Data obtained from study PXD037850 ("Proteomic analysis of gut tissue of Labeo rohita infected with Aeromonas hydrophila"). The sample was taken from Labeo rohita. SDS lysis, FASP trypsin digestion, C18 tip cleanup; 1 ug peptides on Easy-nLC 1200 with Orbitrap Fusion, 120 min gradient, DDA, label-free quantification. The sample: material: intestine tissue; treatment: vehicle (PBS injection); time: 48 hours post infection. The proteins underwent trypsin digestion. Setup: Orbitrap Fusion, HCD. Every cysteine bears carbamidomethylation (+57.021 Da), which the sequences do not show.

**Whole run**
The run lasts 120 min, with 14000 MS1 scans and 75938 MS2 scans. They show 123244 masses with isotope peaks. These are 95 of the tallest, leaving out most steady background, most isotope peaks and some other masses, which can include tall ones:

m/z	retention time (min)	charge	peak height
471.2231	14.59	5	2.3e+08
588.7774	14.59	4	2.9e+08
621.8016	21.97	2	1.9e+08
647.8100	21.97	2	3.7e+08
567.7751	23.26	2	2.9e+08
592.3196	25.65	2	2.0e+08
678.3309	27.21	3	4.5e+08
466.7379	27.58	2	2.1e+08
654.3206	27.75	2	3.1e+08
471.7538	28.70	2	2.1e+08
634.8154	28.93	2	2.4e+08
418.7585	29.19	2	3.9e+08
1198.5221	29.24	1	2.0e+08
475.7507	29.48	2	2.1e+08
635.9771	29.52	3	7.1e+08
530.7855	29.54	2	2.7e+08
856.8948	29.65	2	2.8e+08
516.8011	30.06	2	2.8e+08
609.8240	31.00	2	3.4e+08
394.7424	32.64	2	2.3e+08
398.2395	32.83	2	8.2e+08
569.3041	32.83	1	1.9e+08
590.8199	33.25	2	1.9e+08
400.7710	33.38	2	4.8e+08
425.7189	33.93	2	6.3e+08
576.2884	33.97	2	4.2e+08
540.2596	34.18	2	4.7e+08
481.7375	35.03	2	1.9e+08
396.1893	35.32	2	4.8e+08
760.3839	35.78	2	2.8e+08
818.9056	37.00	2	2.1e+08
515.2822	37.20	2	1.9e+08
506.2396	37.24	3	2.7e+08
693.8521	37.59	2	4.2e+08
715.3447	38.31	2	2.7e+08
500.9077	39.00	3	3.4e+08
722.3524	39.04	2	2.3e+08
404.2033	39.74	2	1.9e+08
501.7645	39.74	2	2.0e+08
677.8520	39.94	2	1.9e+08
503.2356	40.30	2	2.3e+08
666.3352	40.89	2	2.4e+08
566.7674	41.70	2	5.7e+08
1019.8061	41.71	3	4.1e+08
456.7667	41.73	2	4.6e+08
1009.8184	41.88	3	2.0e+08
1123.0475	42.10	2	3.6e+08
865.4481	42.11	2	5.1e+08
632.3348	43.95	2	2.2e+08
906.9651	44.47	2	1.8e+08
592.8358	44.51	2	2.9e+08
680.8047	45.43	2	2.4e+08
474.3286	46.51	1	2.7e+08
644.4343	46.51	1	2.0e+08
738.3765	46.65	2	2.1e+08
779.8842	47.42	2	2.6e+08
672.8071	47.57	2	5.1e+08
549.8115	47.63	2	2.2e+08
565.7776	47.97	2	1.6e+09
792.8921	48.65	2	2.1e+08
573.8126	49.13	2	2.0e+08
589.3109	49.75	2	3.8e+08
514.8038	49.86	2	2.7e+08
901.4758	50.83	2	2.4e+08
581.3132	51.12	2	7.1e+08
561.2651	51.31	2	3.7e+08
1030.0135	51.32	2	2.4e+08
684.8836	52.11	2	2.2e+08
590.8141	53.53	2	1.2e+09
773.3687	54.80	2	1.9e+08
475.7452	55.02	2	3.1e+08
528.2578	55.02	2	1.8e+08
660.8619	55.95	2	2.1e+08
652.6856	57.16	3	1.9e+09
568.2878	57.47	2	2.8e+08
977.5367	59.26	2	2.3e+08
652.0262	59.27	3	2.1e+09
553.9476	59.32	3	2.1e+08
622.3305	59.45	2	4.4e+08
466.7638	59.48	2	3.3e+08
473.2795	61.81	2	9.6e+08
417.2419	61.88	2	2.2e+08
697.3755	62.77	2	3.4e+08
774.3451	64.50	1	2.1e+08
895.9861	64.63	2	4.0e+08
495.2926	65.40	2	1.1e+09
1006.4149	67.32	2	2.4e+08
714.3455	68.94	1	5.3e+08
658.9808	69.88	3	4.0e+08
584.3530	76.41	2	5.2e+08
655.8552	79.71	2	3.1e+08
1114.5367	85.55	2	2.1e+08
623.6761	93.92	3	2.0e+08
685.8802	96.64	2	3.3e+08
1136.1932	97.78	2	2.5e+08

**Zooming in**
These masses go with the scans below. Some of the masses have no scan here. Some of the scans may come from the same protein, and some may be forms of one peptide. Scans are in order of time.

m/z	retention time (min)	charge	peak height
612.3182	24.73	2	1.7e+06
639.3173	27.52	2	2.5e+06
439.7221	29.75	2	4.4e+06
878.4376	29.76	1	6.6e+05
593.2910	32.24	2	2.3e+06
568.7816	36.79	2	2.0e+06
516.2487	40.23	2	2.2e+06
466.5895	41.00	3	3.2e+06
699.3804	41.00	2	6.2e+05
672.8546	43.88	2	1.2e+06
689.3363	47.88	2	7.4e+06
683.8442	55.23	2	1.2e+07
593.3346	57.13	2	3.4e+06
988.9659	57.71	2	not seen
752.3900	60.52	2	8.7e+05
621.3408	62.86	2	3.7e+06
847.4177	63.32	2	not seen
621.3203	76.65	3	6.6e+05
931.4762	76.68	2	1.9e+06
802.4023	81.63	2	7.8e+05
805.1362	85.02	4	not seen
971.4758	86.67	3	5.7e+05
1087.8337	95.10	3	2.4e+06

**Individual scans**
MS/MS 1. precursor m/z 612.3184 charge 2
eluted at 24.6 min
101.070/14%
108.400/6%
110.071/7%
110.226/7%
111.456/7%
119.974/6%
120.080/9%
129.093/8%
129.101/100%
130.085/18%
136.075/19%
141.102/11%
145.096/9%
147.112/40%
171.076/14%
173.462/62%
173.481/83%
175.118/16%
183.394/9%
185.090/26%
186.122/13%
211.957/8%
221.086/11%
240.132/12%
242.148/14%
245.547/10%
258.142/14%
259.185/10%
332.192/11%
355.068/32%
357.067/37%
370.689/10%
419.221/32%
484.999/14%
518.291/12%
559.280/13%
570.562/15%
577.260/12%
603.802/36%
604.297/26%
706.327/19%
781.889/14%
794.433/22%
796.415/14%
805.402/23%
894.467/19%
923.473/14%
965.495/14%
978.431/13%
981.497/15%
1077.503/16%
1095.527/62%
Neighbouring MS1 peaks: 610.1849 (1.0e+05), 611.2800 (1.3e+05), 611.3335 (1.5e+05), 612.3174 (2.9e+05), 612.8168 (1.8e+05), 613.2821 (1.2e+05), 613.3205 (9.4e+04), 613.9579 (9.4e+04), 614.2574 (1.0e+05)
Top hit: KGDEYIVSGQK - 0.99
Protein: Medium-chain specific acyl-CoA dehydrogenase, mitochondrial (ROHU_033203, A0A498LBY9)
Peak annotations:
101.070 immonium Q
129.101 y1-H2O
130.085 y1-NH3
136.075 immonium Y
147.112 y1
186.122 b2
258.142 y2-NH3
332.192 y3
419.221 y4
518.291 y5
603.802 prec-NH3^2
706.327 b6
794.433 y7
805.402 b7
923.473 y8
1077.503 b10
1095.527 y10

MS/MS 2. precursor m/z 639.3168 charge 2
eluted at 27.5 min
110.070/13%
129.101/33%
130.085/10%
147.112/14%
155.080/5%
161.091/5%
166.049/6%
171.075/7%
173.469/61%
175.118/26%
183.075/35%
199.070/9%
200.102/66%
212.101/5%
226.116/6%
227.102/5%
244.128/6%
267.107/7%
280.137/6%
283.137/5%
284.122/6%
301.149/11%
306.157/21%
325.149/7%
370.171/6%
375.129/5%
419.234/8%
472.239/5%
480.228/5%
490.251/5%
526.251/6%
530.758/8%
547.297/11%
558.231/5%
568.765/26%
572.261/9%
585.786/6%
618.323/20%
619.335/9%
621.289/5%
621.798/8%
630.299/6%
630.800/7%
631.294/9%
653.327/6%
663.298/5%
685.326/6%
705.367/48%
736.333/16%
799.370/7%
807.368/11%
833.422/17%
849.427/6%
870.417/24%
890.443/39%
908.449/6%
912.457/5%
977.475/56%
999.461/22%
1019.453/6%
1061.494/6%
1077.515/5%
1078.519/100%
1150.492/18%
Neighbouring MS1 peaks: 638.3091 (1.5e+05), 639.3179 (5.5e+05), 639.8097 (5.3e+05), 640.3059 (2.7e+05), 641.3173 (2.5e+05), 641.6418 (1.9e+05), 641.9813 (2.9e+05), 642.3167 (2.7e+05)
Top hit: AQTSGQSAQIMR - 0.99
Protein: Glycine--tRNA ligase (H4Q32_020204, A0ABQ8LE74)
Peak annotations:
175.118 y1
183.075 b2-NH3
200.102 b2
283.137 b3-H2O
284.122 b3-NH3
301.149 b3
306.157 y2
370.171 b4-H2O
530.758 y10-H2O^2
547.297 y4
630.800 prec-NH3^2
705.367 y6
833.422 y7
890.443 y8
977.475 y9
1061.494 y10-NH3
1078.519 y10

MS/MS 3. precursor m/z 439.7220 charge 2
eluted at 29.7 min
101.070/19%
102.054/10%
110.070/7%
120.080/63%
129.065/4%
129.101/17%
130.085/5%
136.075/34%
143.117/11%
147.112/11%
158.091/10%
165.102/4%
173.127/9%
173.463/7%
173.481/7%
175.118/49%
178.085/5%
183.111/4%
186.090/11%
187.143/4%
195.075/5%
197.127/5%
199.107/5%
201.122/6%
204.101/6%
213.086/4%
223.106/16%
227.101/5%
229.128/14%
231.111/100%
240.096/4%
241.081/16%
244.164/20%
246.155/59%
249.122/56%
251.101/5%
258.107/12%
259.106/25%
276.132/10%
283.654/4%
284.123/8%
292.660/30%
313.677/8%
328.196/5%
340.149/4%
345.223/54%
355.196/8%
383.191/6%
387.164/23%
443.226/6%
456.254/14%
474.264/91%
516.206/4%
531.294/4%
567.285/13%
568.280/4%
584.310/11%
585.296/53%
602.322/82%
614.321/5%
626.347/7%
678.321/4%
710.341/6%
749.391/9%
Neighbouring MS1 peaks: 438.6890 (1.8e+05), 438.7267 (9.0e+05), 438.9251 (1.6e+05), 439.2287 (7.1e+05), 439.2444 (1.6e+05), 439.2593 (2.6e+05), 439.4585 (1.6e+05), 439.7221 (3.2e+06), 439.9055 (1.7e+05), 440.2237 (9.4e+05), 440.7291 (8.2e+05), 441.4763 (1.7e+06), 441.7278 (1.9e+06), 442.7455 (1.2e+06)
Top hit: EFQEVAR - 0.99
Protein: Medium-chain specific acyl-CoA dehydrogenase, mitochondrial (ROHU_033203, A0A498LBY9)
Peak annotations:
101.070 immonium Q
102.054 a1
120.080 immonium F
158.091 y1-NH3
175.118 y1
229.128 y2-NH3
240.096 int QE-H2O
246.155 y2
249.122 a2
258.107 int QE
259.106 b2-H2O
276.132 int FQ
292.660 y5-H2O^2
328.196 y3-NH3
345.223 y3
387.164 b3-H2O
456.254 y4-H2O
474.264 y4
516.206 b4-H2O
584.310 y5-H2O
585.296 y5-NH3
602.322 y5
749.391 y6

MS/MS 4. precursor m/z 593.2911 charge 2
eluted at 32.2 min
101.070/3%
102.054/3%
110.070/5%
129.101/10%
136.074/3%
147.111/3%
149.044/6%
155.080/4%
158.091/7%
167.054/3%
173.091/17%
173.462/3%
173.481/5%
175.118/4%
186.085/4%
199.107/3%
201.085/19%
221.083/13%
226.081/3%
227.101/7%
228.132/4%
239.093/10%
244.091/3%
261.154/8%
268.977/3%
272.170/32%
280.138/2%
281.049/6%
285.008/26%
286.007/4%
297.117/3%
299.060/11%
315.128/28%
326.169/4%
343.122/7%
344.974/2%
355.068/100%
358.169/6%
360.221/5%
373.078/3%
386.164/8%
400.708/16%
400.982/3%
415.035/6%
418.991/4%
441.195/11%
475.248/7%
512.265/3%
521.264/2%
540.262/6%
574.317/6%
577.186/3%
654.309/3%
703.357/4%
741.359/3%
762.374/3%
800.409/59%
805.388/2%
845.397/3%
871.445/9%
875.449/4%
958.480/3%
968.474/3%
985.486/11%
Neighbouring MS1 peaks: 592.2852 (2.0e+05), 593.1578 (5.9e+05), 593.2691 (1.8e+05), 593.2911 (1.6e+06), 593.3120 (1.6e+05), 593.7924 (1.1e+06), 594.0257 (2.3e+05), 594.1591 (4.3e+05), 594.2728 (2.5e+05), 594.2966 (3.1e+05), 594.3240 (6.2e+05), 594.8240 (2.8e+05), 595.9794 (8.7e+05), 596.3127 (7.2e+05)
Top hit: AENAPEVDVNK - 0.99
Protein: Glycine--tRNA ligase (H4Q32_020204, A0ABQ8LE74)
Peak annotations:
102.054 immonium E
129.101 y1-H2O
147.111 y1
173.091 a2
201.085 b2
261.154 y2
297.117 b3-H2O
315.128 b3
326.169 int PEV
358.169 a4
360.221 y3
386.164 b4
400.708 y7^2
441.195 int PEVD
475.248 y4
540.262 int PEVDV
574.317 y5
654.309 int PEVDVN
703.357 y6
800.409 y7
871.445 y8
985.486 y9

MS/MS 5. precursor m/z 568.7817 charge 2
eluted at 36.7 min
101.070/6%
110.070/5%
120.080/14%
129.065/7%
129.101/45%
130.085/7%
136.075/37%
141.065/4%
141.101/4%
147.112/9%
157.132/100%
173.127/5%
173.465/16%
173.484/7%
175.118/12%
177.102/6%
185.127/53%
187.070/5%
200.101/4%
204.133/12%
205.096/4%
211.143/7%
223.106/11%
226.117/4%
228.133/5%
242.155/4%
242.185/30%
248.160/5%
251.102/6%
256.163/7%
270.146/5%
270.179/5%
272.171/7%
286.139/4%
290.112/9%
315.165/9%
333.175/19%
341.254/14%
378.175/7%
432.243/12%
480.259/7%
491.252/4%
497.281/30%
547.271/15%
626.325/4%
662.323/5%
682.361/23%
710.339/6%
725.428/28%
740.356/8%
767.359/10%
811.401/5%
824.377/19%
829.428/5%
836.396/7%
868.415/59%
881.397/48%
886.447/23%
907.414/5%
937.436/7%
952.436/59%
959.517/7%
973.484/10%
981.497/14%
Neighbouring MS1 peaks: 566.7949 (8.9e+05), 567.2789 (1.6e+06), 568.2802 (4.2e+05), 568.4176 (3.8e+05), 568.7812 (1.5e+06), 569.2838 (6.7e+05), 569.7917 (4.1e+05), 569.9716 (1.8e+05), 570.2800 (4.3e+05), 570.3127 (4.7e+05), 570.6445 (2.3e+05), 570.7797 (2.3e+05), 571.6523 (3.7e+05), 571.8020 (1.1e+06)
Top hit: YSGFGQPQPR - 0.90
Protein: Interferon-inducible Gig1 (ROHU_011220, A0A498LKZ2)
Peak annotations:
101.070 immonium Q
120.080 immonium F
136.075 immonium Y
175.118 y1
223.106 a2
251.102 b2
272.171 y2
290.112 b3-H2O
480.259 y4-NH3
497.281 y4
682.361 y6
829.428 y7
886.447 y8
973.484 y9

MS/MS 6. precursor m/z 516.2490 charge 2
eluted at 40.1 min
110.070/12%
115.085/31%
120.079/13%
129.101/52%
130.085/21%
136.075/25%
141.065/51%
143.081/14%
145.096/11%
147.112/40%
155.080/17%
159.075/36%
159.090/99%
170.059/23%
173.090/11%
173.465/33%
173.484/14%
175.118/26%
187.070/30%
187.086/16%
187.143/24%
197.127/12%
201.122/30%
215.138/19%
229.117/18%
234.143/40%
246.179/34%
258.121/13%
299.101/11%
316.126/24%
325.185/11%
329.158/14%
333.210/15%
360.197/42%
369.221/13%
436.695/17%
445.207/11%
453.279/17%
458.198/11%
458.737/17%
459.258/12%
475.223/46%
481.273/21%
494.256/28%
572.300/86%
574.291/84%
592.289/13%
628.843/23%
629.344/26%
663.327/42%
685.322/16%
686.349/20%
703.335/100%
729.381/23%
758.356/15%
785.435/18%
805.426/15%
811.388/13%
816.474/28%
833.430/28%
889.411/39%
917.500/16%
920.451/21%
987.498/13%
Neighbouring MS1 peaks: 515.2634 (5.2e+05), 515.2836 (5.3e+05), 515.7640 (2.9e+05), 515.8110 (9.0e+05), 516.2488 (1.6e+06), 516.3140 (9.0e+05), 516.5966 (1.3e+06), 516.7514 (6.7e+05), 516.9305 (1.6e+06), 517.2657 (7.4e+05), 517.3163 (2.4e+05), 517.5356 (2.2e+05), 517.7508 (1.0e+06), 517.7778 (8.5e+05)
Top hit: AAWEVDQGR - 0.99
Protein: Medium-chain specific acyl-CoA dehydrogenase, mitochondrial (ROHU_033203, A0A498LBY9)
Peak annotations:
115.085 a2
143.081 b2
159.090 immonium W
175.118 y1
329.158 b3
360.197 y3
436.695 y7-NH3^2
445.207 y7^2
458.198 b4
475.223 y4
574.291 y5
685.322 y6-H2O
703.335 y6
889.411 y7

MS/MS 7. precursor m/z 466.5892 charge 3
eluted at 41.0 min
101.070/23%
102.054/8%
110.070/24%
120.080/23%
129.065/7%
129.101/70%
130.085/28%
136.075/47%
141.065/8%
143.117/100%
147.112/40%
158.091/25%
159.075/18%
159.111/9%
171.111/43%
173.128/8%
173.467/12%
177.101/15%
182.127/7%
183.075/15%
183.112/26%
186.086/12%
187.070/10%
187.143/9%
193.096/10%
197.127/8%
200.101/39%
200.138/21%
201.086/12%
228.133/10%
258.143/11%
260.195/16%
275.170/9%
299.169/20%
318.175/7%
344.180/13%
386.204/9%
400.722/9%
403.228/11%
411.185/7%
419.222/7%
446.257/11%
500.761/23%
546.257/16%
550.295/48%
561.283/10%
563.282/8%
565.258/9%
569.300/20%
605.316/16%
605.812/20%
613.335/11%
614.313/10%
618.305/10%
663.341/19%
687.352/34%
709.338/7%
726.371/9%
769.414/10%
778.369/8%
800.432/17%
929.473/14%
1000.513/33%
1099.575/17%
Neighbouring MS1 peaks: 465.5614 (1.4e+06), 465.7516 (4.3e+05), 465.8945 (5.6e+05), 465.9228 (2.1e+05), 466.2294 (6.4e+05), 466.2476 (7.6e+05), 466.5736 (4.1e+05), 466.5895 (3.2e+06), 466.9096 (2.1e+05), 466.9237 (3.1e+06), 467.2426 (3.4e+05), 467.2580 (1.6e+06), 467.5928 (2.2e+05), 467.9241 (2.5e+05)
Top hit: VAQVAEIHFQQK - 0.99
Protein: Erlin-1 (H4Q32_009212, A0ABQ8M6I6)
Peak annotations:
101.070 immonium Q
102.054 immonium E
110.070 immonium H
120.080 immonium F
129.101 y1-H2O
130.085 y1-NH3
143.117 a2
147.112 y1
171.111 b2
183.075 int AE-H2O
200.101 int AQ
200.138 int QV-CO
201.086 int AE
228.133 int QV
258.143 y2-NH3
275.170 y2
299.169 b3
344.180 y5^2
386.204 y3-NH3
400.722 y6^2
403.228 y3
500.761 y8^2
550.295 y4
605.316 y10-H2O^2
605.812 y10-NH3^2
687.352 y5
800.432 y6
929.473 y7
1000.513 y8
1099.575 y9

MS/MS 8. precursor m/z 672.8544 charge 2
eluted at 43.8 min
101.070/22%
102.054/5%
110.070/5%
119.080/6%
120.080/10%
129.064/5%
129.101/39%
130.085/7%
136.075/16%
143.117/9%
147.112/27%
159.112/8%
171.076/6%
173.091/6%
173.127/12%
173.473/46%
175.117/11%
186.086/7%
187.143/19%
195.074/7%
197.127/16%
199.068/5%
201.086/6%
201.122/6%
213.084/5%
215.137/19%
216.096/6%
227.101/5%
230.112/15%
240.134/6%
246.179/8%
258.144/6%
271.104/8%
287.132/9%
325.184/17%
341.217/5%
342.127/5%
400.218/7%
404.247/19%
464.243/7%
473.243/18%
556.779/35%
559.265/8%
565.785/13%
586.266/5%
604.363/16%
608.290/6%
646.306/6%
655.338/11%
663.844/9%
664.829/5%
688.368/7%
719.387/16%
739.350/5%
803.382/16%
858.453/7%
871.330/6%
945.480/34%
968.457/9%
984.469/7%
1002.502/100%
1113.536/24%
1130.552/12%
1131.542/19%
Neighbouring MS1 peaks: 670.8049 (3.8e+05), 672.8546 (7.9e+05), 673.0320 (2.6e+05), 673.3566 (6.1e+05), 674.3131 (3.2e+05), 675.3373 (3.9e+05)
Top hit: LTQGPEDSISAVK - 0.99
Protein: Mitotic checkpoint protein BUB3 (ROHU_031598, A0A498LL89)
Peak annotations:
101.070 immonium Q
102.054 immonium E
129.101 y1-H2O
130.085 y1-NH3
147.112 y1
173.127 int SI-CO
186.086 int QG
187.143 a2
197.127 b2-H2O
201.122 int SI
215.137 b2
227.101 int PE
230.112 int TQ
240.134 int SAV-H2O
246.179 y2
258.144 int SAV
287.132 int TQG
325.184 b3-H2O
342.127 int PED
400.218 b4
404.247 y4
464.243 y9-H2O^2
473.243 y9^2
556.779 y11-H2O^2
565.785 y11^2
604.363 y6
663.844 prec-H2O^2
719.387 y7
945.480 y9
1002.502 y10
1113.536 y11-NH3
1130.552 y11

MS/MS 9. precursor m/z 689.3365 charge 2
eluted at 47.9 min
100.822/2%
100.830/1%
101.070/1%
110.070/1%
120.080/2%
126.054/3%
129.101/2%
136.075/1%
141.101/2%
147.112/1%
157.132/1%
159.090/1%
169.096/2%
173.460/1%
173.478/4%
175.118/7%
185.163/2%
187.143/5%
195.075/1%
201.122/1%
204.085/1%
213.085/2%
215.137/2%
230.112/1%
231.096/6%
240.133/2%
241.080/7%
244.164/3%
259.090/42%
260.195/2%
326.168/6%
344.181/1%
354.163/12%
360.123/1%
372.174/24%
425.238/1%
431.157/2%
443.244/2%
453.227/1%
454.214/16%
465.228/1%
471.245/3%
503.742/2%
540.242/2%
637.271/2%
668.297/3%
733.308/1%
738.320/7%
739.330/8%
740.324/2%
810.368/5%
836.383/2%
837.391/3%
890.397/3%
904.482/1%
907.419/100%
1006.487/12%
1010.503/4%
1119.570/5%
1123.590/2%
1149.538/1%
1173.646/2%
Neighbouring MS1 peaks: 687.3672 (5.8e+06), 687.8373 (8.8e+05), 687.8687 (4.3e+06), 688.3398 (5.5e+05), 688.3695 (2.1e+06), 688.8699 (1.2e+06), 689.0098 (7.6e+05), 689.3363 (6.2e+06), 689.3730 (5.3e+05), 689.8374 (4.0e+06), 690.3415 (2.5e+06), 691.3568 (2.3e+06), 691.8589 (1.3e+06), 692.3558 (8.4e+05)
Top hit: EEIVPAAQSYDR - 0.99
Protein: Medium-chain specific acyl-CoA dehydrogenase, mitochondrial (ROHU_033203, A0A498LBY9)
Peak annotations:
101.070 immonium Q
136.075 immonium Y
141.101 int PA-CO
169.096 int PA
175.118 y1
231.096 a2
240.133 int PAA
241.080 b2-H2O
259.090 b2
344.181 a3
354.163 b3-H2O
372.174 b3
443.244 a4
453.227 b4-H2O
454.214 y8^2
471.245 b4
503.742 y9^2
540.242 y4
668.297 y5
739.330 y6
810.368 y7
890.397 y8-NH3
907.419 y8
1006.487 y9
1119.570 y10

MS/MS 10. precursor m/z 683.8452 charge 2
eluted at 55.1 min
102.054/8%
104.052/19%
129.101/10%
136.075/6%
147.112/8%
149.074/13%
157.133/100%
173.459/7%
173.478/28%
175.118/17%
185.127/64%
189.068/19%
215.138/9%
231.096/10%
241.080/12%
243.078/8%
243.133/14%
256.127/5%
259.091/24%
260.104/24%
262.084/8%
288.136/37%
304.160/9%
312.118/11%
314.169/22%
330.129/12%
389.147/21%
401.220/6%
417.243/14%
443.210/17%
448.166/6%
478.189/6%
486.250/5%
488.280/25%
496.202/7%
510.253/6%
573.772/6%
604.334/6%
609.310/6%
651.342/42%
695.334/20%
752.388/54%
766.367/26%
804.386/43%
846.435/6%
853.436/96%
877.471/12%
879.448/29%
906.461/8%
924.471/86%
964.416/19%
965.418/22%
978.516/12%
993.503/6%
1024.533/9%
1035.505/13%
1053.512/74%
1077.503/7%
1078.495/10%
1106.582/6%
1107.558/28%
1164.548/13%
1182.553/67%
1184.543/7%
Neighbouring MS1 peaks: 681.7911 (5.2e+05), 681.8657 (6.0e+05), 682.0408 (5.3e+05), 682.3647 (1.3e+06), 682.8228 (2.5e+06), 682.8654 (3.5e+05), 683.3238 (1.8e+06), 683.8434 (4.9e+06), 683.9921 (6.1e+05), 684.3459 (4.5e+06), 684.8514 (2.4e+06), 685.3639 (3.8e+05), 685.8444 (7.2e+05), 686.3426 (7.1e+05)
Top hit: ALEEATTYALER - 0.99
Protein: Medium-chain specific acyl-CoA dehydrogenase, mitochondrial (ROHU_033203, A0A498LBY9)
Peak annotations:
102.054 immonium E
136.075 immonium Y
157.133 a2
175.118 y1
185.127 b2
215.138 int LE-CO
231.096 int EE-CO
241.080 int EE-H2O
243.133 int LE
259.091 int EE
304.160 y2
312.118 int EEA-H2O
314.169 b3
330.129 int EEA
417.243 y3
443.210 b4
488.280 y4
651.342 y5
752.388 y6
853.436 y7
906.461 y8-H2O
924.471 y8
1035.505 y9-H2O
1053.512 y9
1164.548 y10-H2O
1182.553 y10
Looks chimeric with: MGVLCPTGCELK (2+), giving y1 147.112, b2 189.068, b3 288.136, b4 401.220, y7 804.386, y8 964.416, y9 1077.503

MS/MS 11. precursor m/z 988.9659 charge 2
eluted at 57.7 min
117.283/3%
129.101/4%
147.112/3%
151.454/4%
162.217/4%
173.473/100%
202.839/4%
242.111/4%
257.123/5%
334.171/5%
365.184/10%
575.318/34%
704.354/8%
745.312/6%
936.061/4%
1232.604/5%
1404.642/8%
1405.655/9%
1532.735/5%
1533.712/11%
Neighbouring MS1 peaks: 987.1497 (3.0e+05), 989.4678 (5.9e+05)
Top hit: STAGQGAGDSAEQLEPLSMK - 0.90
Protein: Erlin-1 (H4Q32_009212, A0ABQ8M6I6)
Peak annotations:
129.101 y1-H2O
147.112 y1
242.111 b3-H2O
257.123 int AGQ
365.184 y3
575.318 y5
704.354 y6
745.312 b9
1232.604 y11
1404.642 y13
1405.655 y13 iso1
1532.735 y15

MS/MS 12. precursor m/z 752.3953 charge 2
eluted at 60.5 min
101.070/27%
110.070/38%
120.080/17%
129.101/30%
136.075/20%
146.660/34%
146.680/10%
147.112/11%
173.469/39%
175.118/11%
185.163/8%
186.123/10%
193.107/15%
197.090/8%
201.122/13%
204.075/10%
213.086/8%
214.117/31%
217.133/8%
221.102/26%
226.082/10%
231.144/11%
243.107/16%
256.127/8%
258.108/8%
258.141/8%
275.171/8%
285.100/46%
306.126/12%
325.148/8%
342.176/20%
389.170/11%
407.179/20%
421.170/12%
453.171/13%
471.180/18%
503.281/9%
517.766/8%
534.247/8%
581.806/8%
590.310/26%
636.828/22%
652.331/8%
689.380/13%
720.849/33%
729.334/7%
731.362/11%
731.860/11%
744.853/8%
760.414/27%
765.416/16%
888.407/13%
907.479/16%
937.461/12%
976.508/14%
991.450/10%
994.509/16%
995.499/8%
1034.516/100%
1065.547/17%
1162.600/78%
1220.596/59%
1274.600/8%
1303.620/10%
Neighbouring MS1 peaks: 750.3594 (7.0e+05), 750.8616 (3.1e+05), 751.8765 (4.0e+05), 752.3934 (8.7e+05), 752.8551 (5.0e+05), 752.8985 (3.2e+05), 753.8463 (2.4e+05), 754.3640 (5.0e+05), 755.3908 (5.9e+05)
Top hit: unassigned

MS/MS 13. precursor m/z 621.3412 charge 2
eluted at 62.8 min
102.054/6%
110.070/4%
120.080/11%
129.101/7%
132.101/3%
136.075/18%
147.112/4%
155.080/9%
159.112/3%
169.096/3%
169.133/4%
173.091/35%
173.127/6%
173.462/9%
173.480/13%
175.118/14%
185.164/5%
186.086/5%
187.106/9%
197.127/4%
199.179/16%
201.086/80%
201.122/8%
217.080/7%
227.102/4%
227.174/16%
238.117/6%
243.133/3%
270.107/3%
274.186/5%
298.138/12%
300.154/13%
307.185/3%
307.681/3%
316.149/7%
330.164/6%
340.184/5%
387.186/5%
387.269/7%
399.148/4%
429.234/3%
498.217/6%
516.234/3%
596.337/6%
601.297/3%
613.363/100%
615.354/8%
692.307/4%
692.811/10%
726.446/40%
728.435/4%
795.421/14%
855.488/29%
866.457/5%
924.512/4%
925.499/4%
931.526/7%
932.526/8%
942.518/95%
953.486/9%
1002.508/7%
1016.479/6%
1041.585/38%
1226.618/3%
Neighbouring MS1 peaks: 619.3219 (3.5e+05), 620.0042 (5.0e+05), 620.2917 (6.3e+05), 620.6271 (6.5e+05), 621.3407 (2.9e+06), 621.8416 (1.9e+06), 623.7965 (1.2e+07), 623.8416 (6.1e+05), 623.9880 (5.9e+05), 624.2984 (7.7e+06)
Top hit: AEVSELPEIVR - 0.99
Protein: Glycine--tRNA ligase (H4Q32_020204, A0ABQ8LE74)
Peak annotations:
102.054 immonium E
159.112 int VS-CO
169.096 int VS-H2O
173.091 a2
175.118 y1
187.106 int VS
201.086 b2
217.080 int SE
227.102 int PE
243.133 int EL
274.186 y2
298.138 int EVS-H2O
300.154 b3
307.185 y5^2
316.149 int EVS
330.164 int SEL
340.184 int ELP
387.186 b4
387.269 y3
429.234 int VSEL
498.217 b5-H2O
596.337 y5-NH3
613.363 y5
726.446 y6
855.488 y7
924.512 y8-H2O
925.499 y8-NH3
942.518 y8
1041.585 y9
Looks chimeric with: ANSYTVSSVSAPSWLHR (3+), giving b2 186.086, y6 795.421, y7 866.457, y8 953.486, y11 1226.618

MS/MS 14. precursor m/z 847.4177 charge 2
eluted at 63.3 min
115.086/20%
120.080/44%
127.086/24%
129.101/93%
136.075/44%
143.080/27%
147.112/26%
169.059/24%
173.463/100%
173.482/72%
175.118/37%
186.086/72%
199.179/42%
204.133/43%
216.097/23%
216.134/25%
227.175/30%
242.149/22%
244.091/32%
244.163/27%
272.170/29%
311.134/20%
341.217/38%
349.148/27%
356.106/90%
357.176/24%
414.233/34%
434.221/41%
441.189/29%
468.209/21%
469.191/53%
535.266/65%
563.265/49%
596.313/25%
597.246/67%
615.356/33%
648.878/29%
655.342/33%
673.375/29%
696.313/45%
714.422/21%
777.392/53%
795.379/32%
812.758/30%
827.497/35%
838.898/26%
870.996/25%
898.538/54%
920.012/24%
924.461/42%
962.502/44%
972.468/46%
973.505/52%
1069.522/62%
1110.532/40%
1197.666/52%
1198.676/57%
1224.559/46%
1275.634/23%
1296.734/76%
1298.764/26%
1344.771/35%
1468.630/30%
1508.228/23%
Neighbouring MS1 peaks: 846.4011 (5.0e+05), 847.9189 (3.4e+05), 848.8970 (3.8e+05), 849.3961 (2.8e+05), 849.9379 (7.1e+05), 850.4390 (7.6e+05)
Top hit: LLNENGEFTIETEGK - 0.99
Protein: Glycine--tRNA ligase (H4Q32_020204, A0ABQ8LE74)
Peak annotations:
120.080 immonium F
129.101 y1-H2O
147.112 y1
199.179 a2
204.133 y2
227.175 b2
341.217 b3
357.176 int LNE
434.221 y4
563.265 y5
777.392 y7
838.898 prec-NH3^2
924.461 y8
1110.532 y10
1224.559 y11

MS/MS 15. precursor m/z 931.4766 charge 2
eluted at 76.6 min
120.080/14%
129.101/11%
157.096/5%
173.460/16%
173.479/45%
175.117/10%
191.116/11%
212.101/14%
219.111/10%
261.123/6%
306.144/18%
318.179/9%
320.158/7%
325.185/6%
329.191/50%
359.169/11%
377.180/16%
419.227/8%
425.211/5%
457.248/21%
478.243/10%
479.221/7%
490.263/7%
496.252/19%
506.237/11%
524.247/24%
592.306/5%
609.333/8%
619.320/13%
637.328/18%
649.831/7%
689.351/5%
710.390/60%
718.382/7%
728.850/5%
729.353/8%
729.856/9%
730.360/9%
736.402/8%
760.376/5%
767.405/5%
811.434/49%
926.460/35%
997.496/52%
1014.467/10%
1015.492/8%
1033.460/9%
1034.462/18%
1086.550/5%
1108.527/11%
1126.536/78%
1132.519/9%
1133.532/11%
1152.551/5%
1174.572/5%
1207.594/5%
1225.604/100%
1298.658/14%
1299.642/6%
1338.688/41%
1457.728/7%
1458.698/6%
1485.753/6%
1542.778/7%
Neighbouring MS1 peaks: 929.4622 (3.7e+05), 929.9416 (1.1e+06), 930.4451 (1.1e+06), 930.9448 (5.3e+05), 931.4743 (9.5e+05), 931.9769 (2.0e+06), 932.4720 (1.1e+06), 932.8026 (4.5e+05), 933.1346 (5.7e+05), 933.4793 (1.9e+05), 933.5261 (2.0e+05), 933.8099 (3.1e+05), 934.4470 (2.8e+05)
Top hit: AFTGFIVEADTPGVQPGR - 0.99
Protein: Medium-chain specific acyl-CoA dehydrogenase, mitochondrial (ROHU_033203, A0A498LBY9)
Peak annotations:
120.080 immonium F
129.101 int GV-CO
157.096 int GV
175.117 y1
191.116 a2
219.111 b2
306.144 int FTG
318.179 int GFI
320.158 b3
325.185 int VQP
329.191 y3
359.169 b4-H2O
377.180 b4
419.227 int TGFI
457.248 y4
496.252 a5
506.237 b5-H2O
524.247 b5
609.333 a6
619.320 b6-H2O
637.328 b6
710.390 y7
718.382 b7-H2O
736.402 b7
811.434 y8
926.460 y9
997.496 y10
1108.527 y11-H2O
1126.536 y11
1152.551 b11
1207.594 y12-H2O
1225.604 y12
1338.688 y13
1485.753 y14
1542.778 y15

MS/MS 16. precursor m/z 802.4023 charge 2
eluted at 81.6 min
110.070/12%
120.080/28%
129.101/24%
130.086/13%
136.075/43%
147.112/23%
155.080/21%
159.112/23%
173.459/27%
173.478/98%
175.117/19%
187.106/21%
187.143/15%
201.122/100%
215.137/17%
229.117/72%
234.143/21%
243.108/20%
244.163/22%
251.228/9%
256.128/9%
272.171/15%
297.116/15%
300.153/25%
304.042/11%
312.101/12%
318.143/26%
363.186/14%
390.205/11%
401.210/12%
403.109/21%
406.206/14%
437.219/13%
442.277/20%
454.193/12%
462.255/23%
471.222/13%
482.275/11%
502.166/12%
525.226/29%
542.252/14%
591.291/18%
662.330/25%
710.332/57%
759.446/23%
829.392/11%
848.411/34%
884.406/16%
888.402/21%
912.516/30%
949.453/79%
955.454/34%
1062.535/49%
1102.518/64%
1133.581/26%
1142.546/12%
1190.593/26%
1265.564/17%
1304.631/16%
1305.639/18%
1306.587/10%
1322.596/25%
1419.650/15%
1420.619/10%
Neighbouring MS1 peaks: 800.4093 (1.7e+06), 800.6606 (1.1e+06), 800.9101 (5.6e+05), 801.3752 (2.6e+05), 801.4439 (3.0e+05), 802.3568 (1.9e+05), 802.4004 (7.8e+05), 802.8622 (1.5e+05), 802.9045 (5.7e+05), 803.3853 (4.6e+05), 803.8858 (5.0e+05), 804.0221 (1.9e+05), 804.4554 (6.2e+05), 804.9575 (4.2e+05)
Top hit: DLANGAITWAEVESK - 0.99
Protein: Glycine--tRNA ligase (H4Q32_020204, A0ABQ8LE74)
Peak annotations:
129.101 y1-H2O
130.086 y1-NH3
147.112 y1
187.143 int IT-CO
201.122 a2
215.137 int IT
229.117 b2
234.143 y2
243.108 int ANG
300.153 b3
363.186 y3
454.193 b5-NH3
462.255 y4
471.222 b5
525.226 b6-NH3
542.252 b6
591.291 y5
662.330 y6
848.411 y7
949.453 y8
1062.535 y9
1133.581 y10
1142.546 b11
1190.593 y11
1304.631 y12
1305.639 y12 iso1
Looks chimeric with: SVPGYFADSLYGAMK (2+), giving b2 187.106, y4 406.206, y8 884.406, y9 955.454, y10 1102.518, y12 1322.596, y13 1419.650

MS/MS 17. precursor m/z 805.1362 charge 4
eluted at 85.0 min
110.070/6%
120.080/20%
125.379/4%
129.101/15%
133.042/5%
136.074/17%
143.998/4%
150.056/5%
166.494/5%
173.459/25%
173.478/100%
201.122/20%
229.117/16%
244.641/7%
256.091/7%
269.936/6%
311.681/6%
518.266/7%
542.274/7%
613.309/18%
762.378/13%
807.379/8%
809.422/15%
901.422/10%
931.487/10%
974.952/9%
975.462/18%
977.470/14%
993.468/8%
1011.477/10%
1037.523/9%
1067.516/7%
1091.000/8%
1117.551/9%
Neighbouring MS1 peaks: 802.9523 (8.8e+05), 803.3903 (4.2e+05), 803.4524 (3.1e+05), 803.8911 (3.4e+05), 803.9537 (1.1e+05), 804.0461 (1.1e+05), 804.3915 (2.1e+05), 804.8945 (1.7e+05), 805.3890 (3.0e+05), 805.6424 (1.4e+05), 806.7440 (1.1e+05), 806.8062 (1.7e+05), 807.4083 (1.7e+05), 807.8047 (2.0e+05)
Top hit: YQHLAPVLDCAFYDPTHAWSGGLDNQLK at M+1 - 0.90
Protein: Mitotic checkpoint protein BUB3 (ROHU_031598, A0A498LL89)
Peak annotations:
110.070 immonium H
120.080 immonium F
129.101 y1-H2O
133.042 immonium C(cam)
136.074 immonium Y
542.274 b4
613.309 b5
762.378 y14^2
809.422 b7
901.422 y16^2
931.487 y9
974.952 y17^2
975.462 y17^2 iso1
1037.523 b9
1117.551 y10

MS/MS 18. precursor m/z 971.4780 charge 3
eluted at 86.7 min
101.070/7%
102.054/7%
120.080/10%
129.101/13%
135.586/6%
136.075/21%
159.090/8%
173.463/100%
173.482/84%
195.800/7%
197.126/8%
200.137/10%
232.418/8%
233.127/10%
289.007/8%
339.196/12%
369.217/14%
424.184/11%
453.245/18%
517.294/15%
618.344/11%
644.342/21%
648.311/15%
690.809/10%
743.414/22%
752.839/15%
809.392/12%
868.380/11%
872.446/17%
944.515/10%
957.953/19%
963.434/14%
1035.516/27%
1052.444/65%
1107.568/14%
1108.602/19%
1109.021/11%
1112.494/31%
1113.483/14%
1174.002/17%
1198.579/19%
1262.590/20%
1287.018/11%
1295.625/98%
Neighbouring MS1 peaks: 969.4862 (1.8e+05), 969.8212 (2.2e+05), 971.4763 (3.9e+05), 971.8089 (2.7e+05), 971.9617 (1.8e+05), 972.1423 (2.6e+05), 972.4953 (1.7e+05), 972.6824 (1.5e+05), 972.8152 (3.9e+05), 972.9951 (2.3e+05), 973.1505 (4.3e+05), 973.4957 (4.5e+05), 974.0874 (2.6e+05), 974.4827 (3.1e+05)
Top hit: IEDDDDHIVPLQNLPYYEVGNLNAR - 0.90
Protein: Interferon-inducible Gig1 (ROHU_011220, A0A498LKZ2)
Peak annotations:
101.070 immonium Q
102.054 immonium E
136.075 immonium Y
424.184 int PYY
453.245 int PLQN
644.342 y6
648.311 y11^2
743.414 y7
752.839 b13^2
809.392 b14^2
872.446 y8
1035.516 y9
1052.444 b9
1198.579 y10
1262.590 b11
1295.625 y11

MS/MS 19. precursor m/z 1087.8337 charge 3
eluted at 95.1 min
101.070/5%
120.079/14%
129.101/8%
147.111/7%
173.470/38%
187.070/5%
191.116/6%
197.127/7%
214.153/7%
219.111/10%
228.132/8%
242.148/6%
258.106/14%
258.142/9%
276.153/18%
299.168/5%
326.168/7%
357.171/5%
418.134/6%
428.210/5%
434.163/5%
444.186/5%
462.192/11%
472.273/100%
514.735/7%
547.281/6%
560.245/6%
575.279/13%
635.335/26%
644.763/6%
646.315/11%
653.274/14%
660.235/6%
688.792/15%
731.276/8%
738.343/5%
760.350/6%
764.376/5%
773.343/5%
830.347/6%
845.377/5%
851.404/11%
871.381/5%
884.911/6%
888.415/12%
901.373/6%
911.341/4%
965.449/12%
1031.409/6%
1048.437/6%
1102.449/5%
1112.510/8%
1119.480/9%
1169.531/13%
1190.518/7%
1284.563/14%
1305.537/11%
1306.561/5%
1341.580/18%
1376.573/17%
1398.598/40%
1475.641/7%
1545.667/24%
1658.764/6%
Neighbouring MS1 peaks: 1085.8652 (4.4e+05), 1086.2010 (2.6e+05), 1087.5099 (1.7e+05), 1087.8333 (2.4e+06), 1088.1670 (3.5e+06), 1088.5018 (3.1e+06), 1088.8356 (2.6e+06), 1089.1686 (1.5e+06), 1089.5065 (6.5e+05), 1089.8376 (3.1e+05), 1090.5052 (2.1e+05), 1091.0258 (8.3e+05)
Top hit: AFAGDIANQCAADAVQIFGGN(deam)GFNSEYPVEK - 0.99
Protein: Medium-chain specific acyl-CoA dehydrogenase, mitochondrial (ROHU_033203, A0A498LBY9)
Peak annotations:
101.070 immonium Q
120.079 immonium F
129.101 y1-H2O
147.111 y1
187.070 int AD
191.116 a2
197.127 int PV
214.153 int QI-CO
219.111 b2
228.132 int VQ
242.148 int QI
258.106 int AAD
258.142 y2-H2O
276.153 y2
299.168 int IAN
326.168 int PVE
357.171 int AGDI
418.134 int CAAD
434.163 int N(deam)GFN
444.186 b5-H2O
462.192 b5
472.273 y4
547.281 a6
575.279 b6
635.335 y5
646.315 b7
760.350 b8
764.376 y6
773.343 y14^2
851.404 y7
871.381 b9-NH3
884.911 y16-H2O^2
888.415 b9
965.449 y8
1031.409 b10-NH3
1048.437 b10
1102.449 b11-NH3
1112.510 y9
1119.480 b11
1169.531 y10
1190.518 b12
1284.563 y11
1305.537 b13
1341.580 y12
1376.573 b14
1398.598 y13
1475.641 b15
1545.667 y14
1658.764 y15

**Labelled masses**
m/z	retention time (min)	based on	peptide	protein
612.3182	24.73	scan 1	KGDEYIVSGQK	Medium-chain specific acyl-CoA dehydrogenase, mitochondrial (A0A498LBY9)
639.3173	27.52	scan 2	AQTSGQSAQIMR	Glycine--tRNA ligase (A0ABQ8LE74)
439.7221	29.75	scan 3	EFQEVAR	Medium-chain specific acyl-CoA dehydrogenase, mitochondrial (A0A498LBY9)
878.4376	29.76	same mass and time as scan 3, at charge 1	EFQEVAR	Medium-chain specific acyl-CoA dehydrogenase, mitochondrial (A0A498LBY9)
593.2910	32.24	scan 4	AENAPEVDVNK	Glycine--tRNA ligase (A0ABQ8LE74)
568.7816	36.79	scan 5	YSGFGQPQPR	Interferon-inducible Gig1 (A0A498LKZ2)
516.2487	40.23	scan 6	AAWEVDQGR	Medium-chain specific acyl-CoA dehydrogenase, mitochondrial (A0A498LBY9)
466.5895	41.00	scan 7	VAQVAEIHFQQK	Erlin-1 (A0ABQ8M6I6)
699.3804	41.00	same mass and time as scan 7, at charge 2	VAQVAEIHFQQK	Erlin-1 (A0ABQ8M6I6)
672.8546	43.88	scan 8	LTQGPEDSISAVK	Mitotic checkpoint protein BUB3 (A0A498LL89)
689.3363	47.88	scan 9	EEIVPAAQSYDR	Medium-chain specific acyl-CoA dehydrogenase, mitochondrial (A0A498LBY9)
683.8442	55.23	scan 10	ALEEATTYALER	Medium-chain specific acyl-CoA dehydrogenase, mitochondrial (A0A498LBY9)
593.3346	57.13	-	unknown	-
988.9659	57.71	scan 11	STAGQGAGDSAEQLEPLSMK	Erlin-1 (A0ABQ8M6I6)
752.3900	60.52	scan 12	unknown	-
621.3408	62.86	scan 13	AEVSELPEIVR	Glycine--tRNA ligase (A0ABQ8LE74)
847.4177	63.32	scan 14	LLNENGEFTIETEGK	Glycine--tRNA ligase (A0ABQ8LE74)
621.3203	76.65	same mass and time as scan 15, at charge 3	AFTGFIVEADTPGVQPGR	Medium-chain specific acyl-CoA dehydrogenase, mitochondrial (A0A498LBY9)
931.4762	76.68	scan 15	AFTGFIVEADTPGVQPGR	Medium-chain specific acyl-CoA dehydrogenase, mitochondrial (A0A498LBY9)
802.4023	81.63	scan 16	DLANGAITWAEVESK	Glycine--tRNA ligase (A0ABQ8LE74)
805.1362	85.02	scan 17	YQHLAPVLDCAFYDPTHAWSGGLDNQLK at M+1	Mitotic checkpoint protein BUB3 (A0A498LL89)
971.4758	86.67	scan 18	IEDDDDHIVPLQNLPYYEVGNLNAR	Interferon-inducible Gig1 (A0A498LKZ2)
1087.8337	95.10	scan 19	AFAGDIANQCAADAVQIFGGN(deam)GFNSEYPVEK	Medium-chain specific acyl-CoA dehydrogenase, mitochondrial (A0A498LBY9)

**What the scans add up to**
- Scans 1, 3, 6, 9, 10, 15 and 19: 7 peptides of Medium-chain specific acyl-CoA dehydrogenase, mitochondrial (ROHU_033203, A0A498LBY9). These scans cover residues 49-55, 60-71, 181-191, 220-237, 297-308, 342-350 and 361-391 of its 704 residues.
- Scans 2, 4, 13, 14 and 16: 5 peptides of Glycine--tRNA ligase (H4Q32_020204, A0ABQ8LE74). These scans cover residues 189-199, 486-497, 655-669 and 819-844 of its 861 residues.
- Scans 5 and 18: 2 peptides of Interferon-inducible Gig1 (ROHU_011220, A0A498LKZ2). These scans cover residues 13-22 and 63-87 of its 196 residues.
- Scans 7 and 11: 2 peptides of Erlin-1 (H4Q32_009212, A0ABQ8M6I6). These scans cover residues 211-222 and 303-322 of its 337 residues.
- Scans 8 and 17: 2 peptides of Mitotic checkpoint protein BUB3 (ROHU_031598, A0A498LL89). These scans cover residues 9-21 and 53-80 of its 326 residues.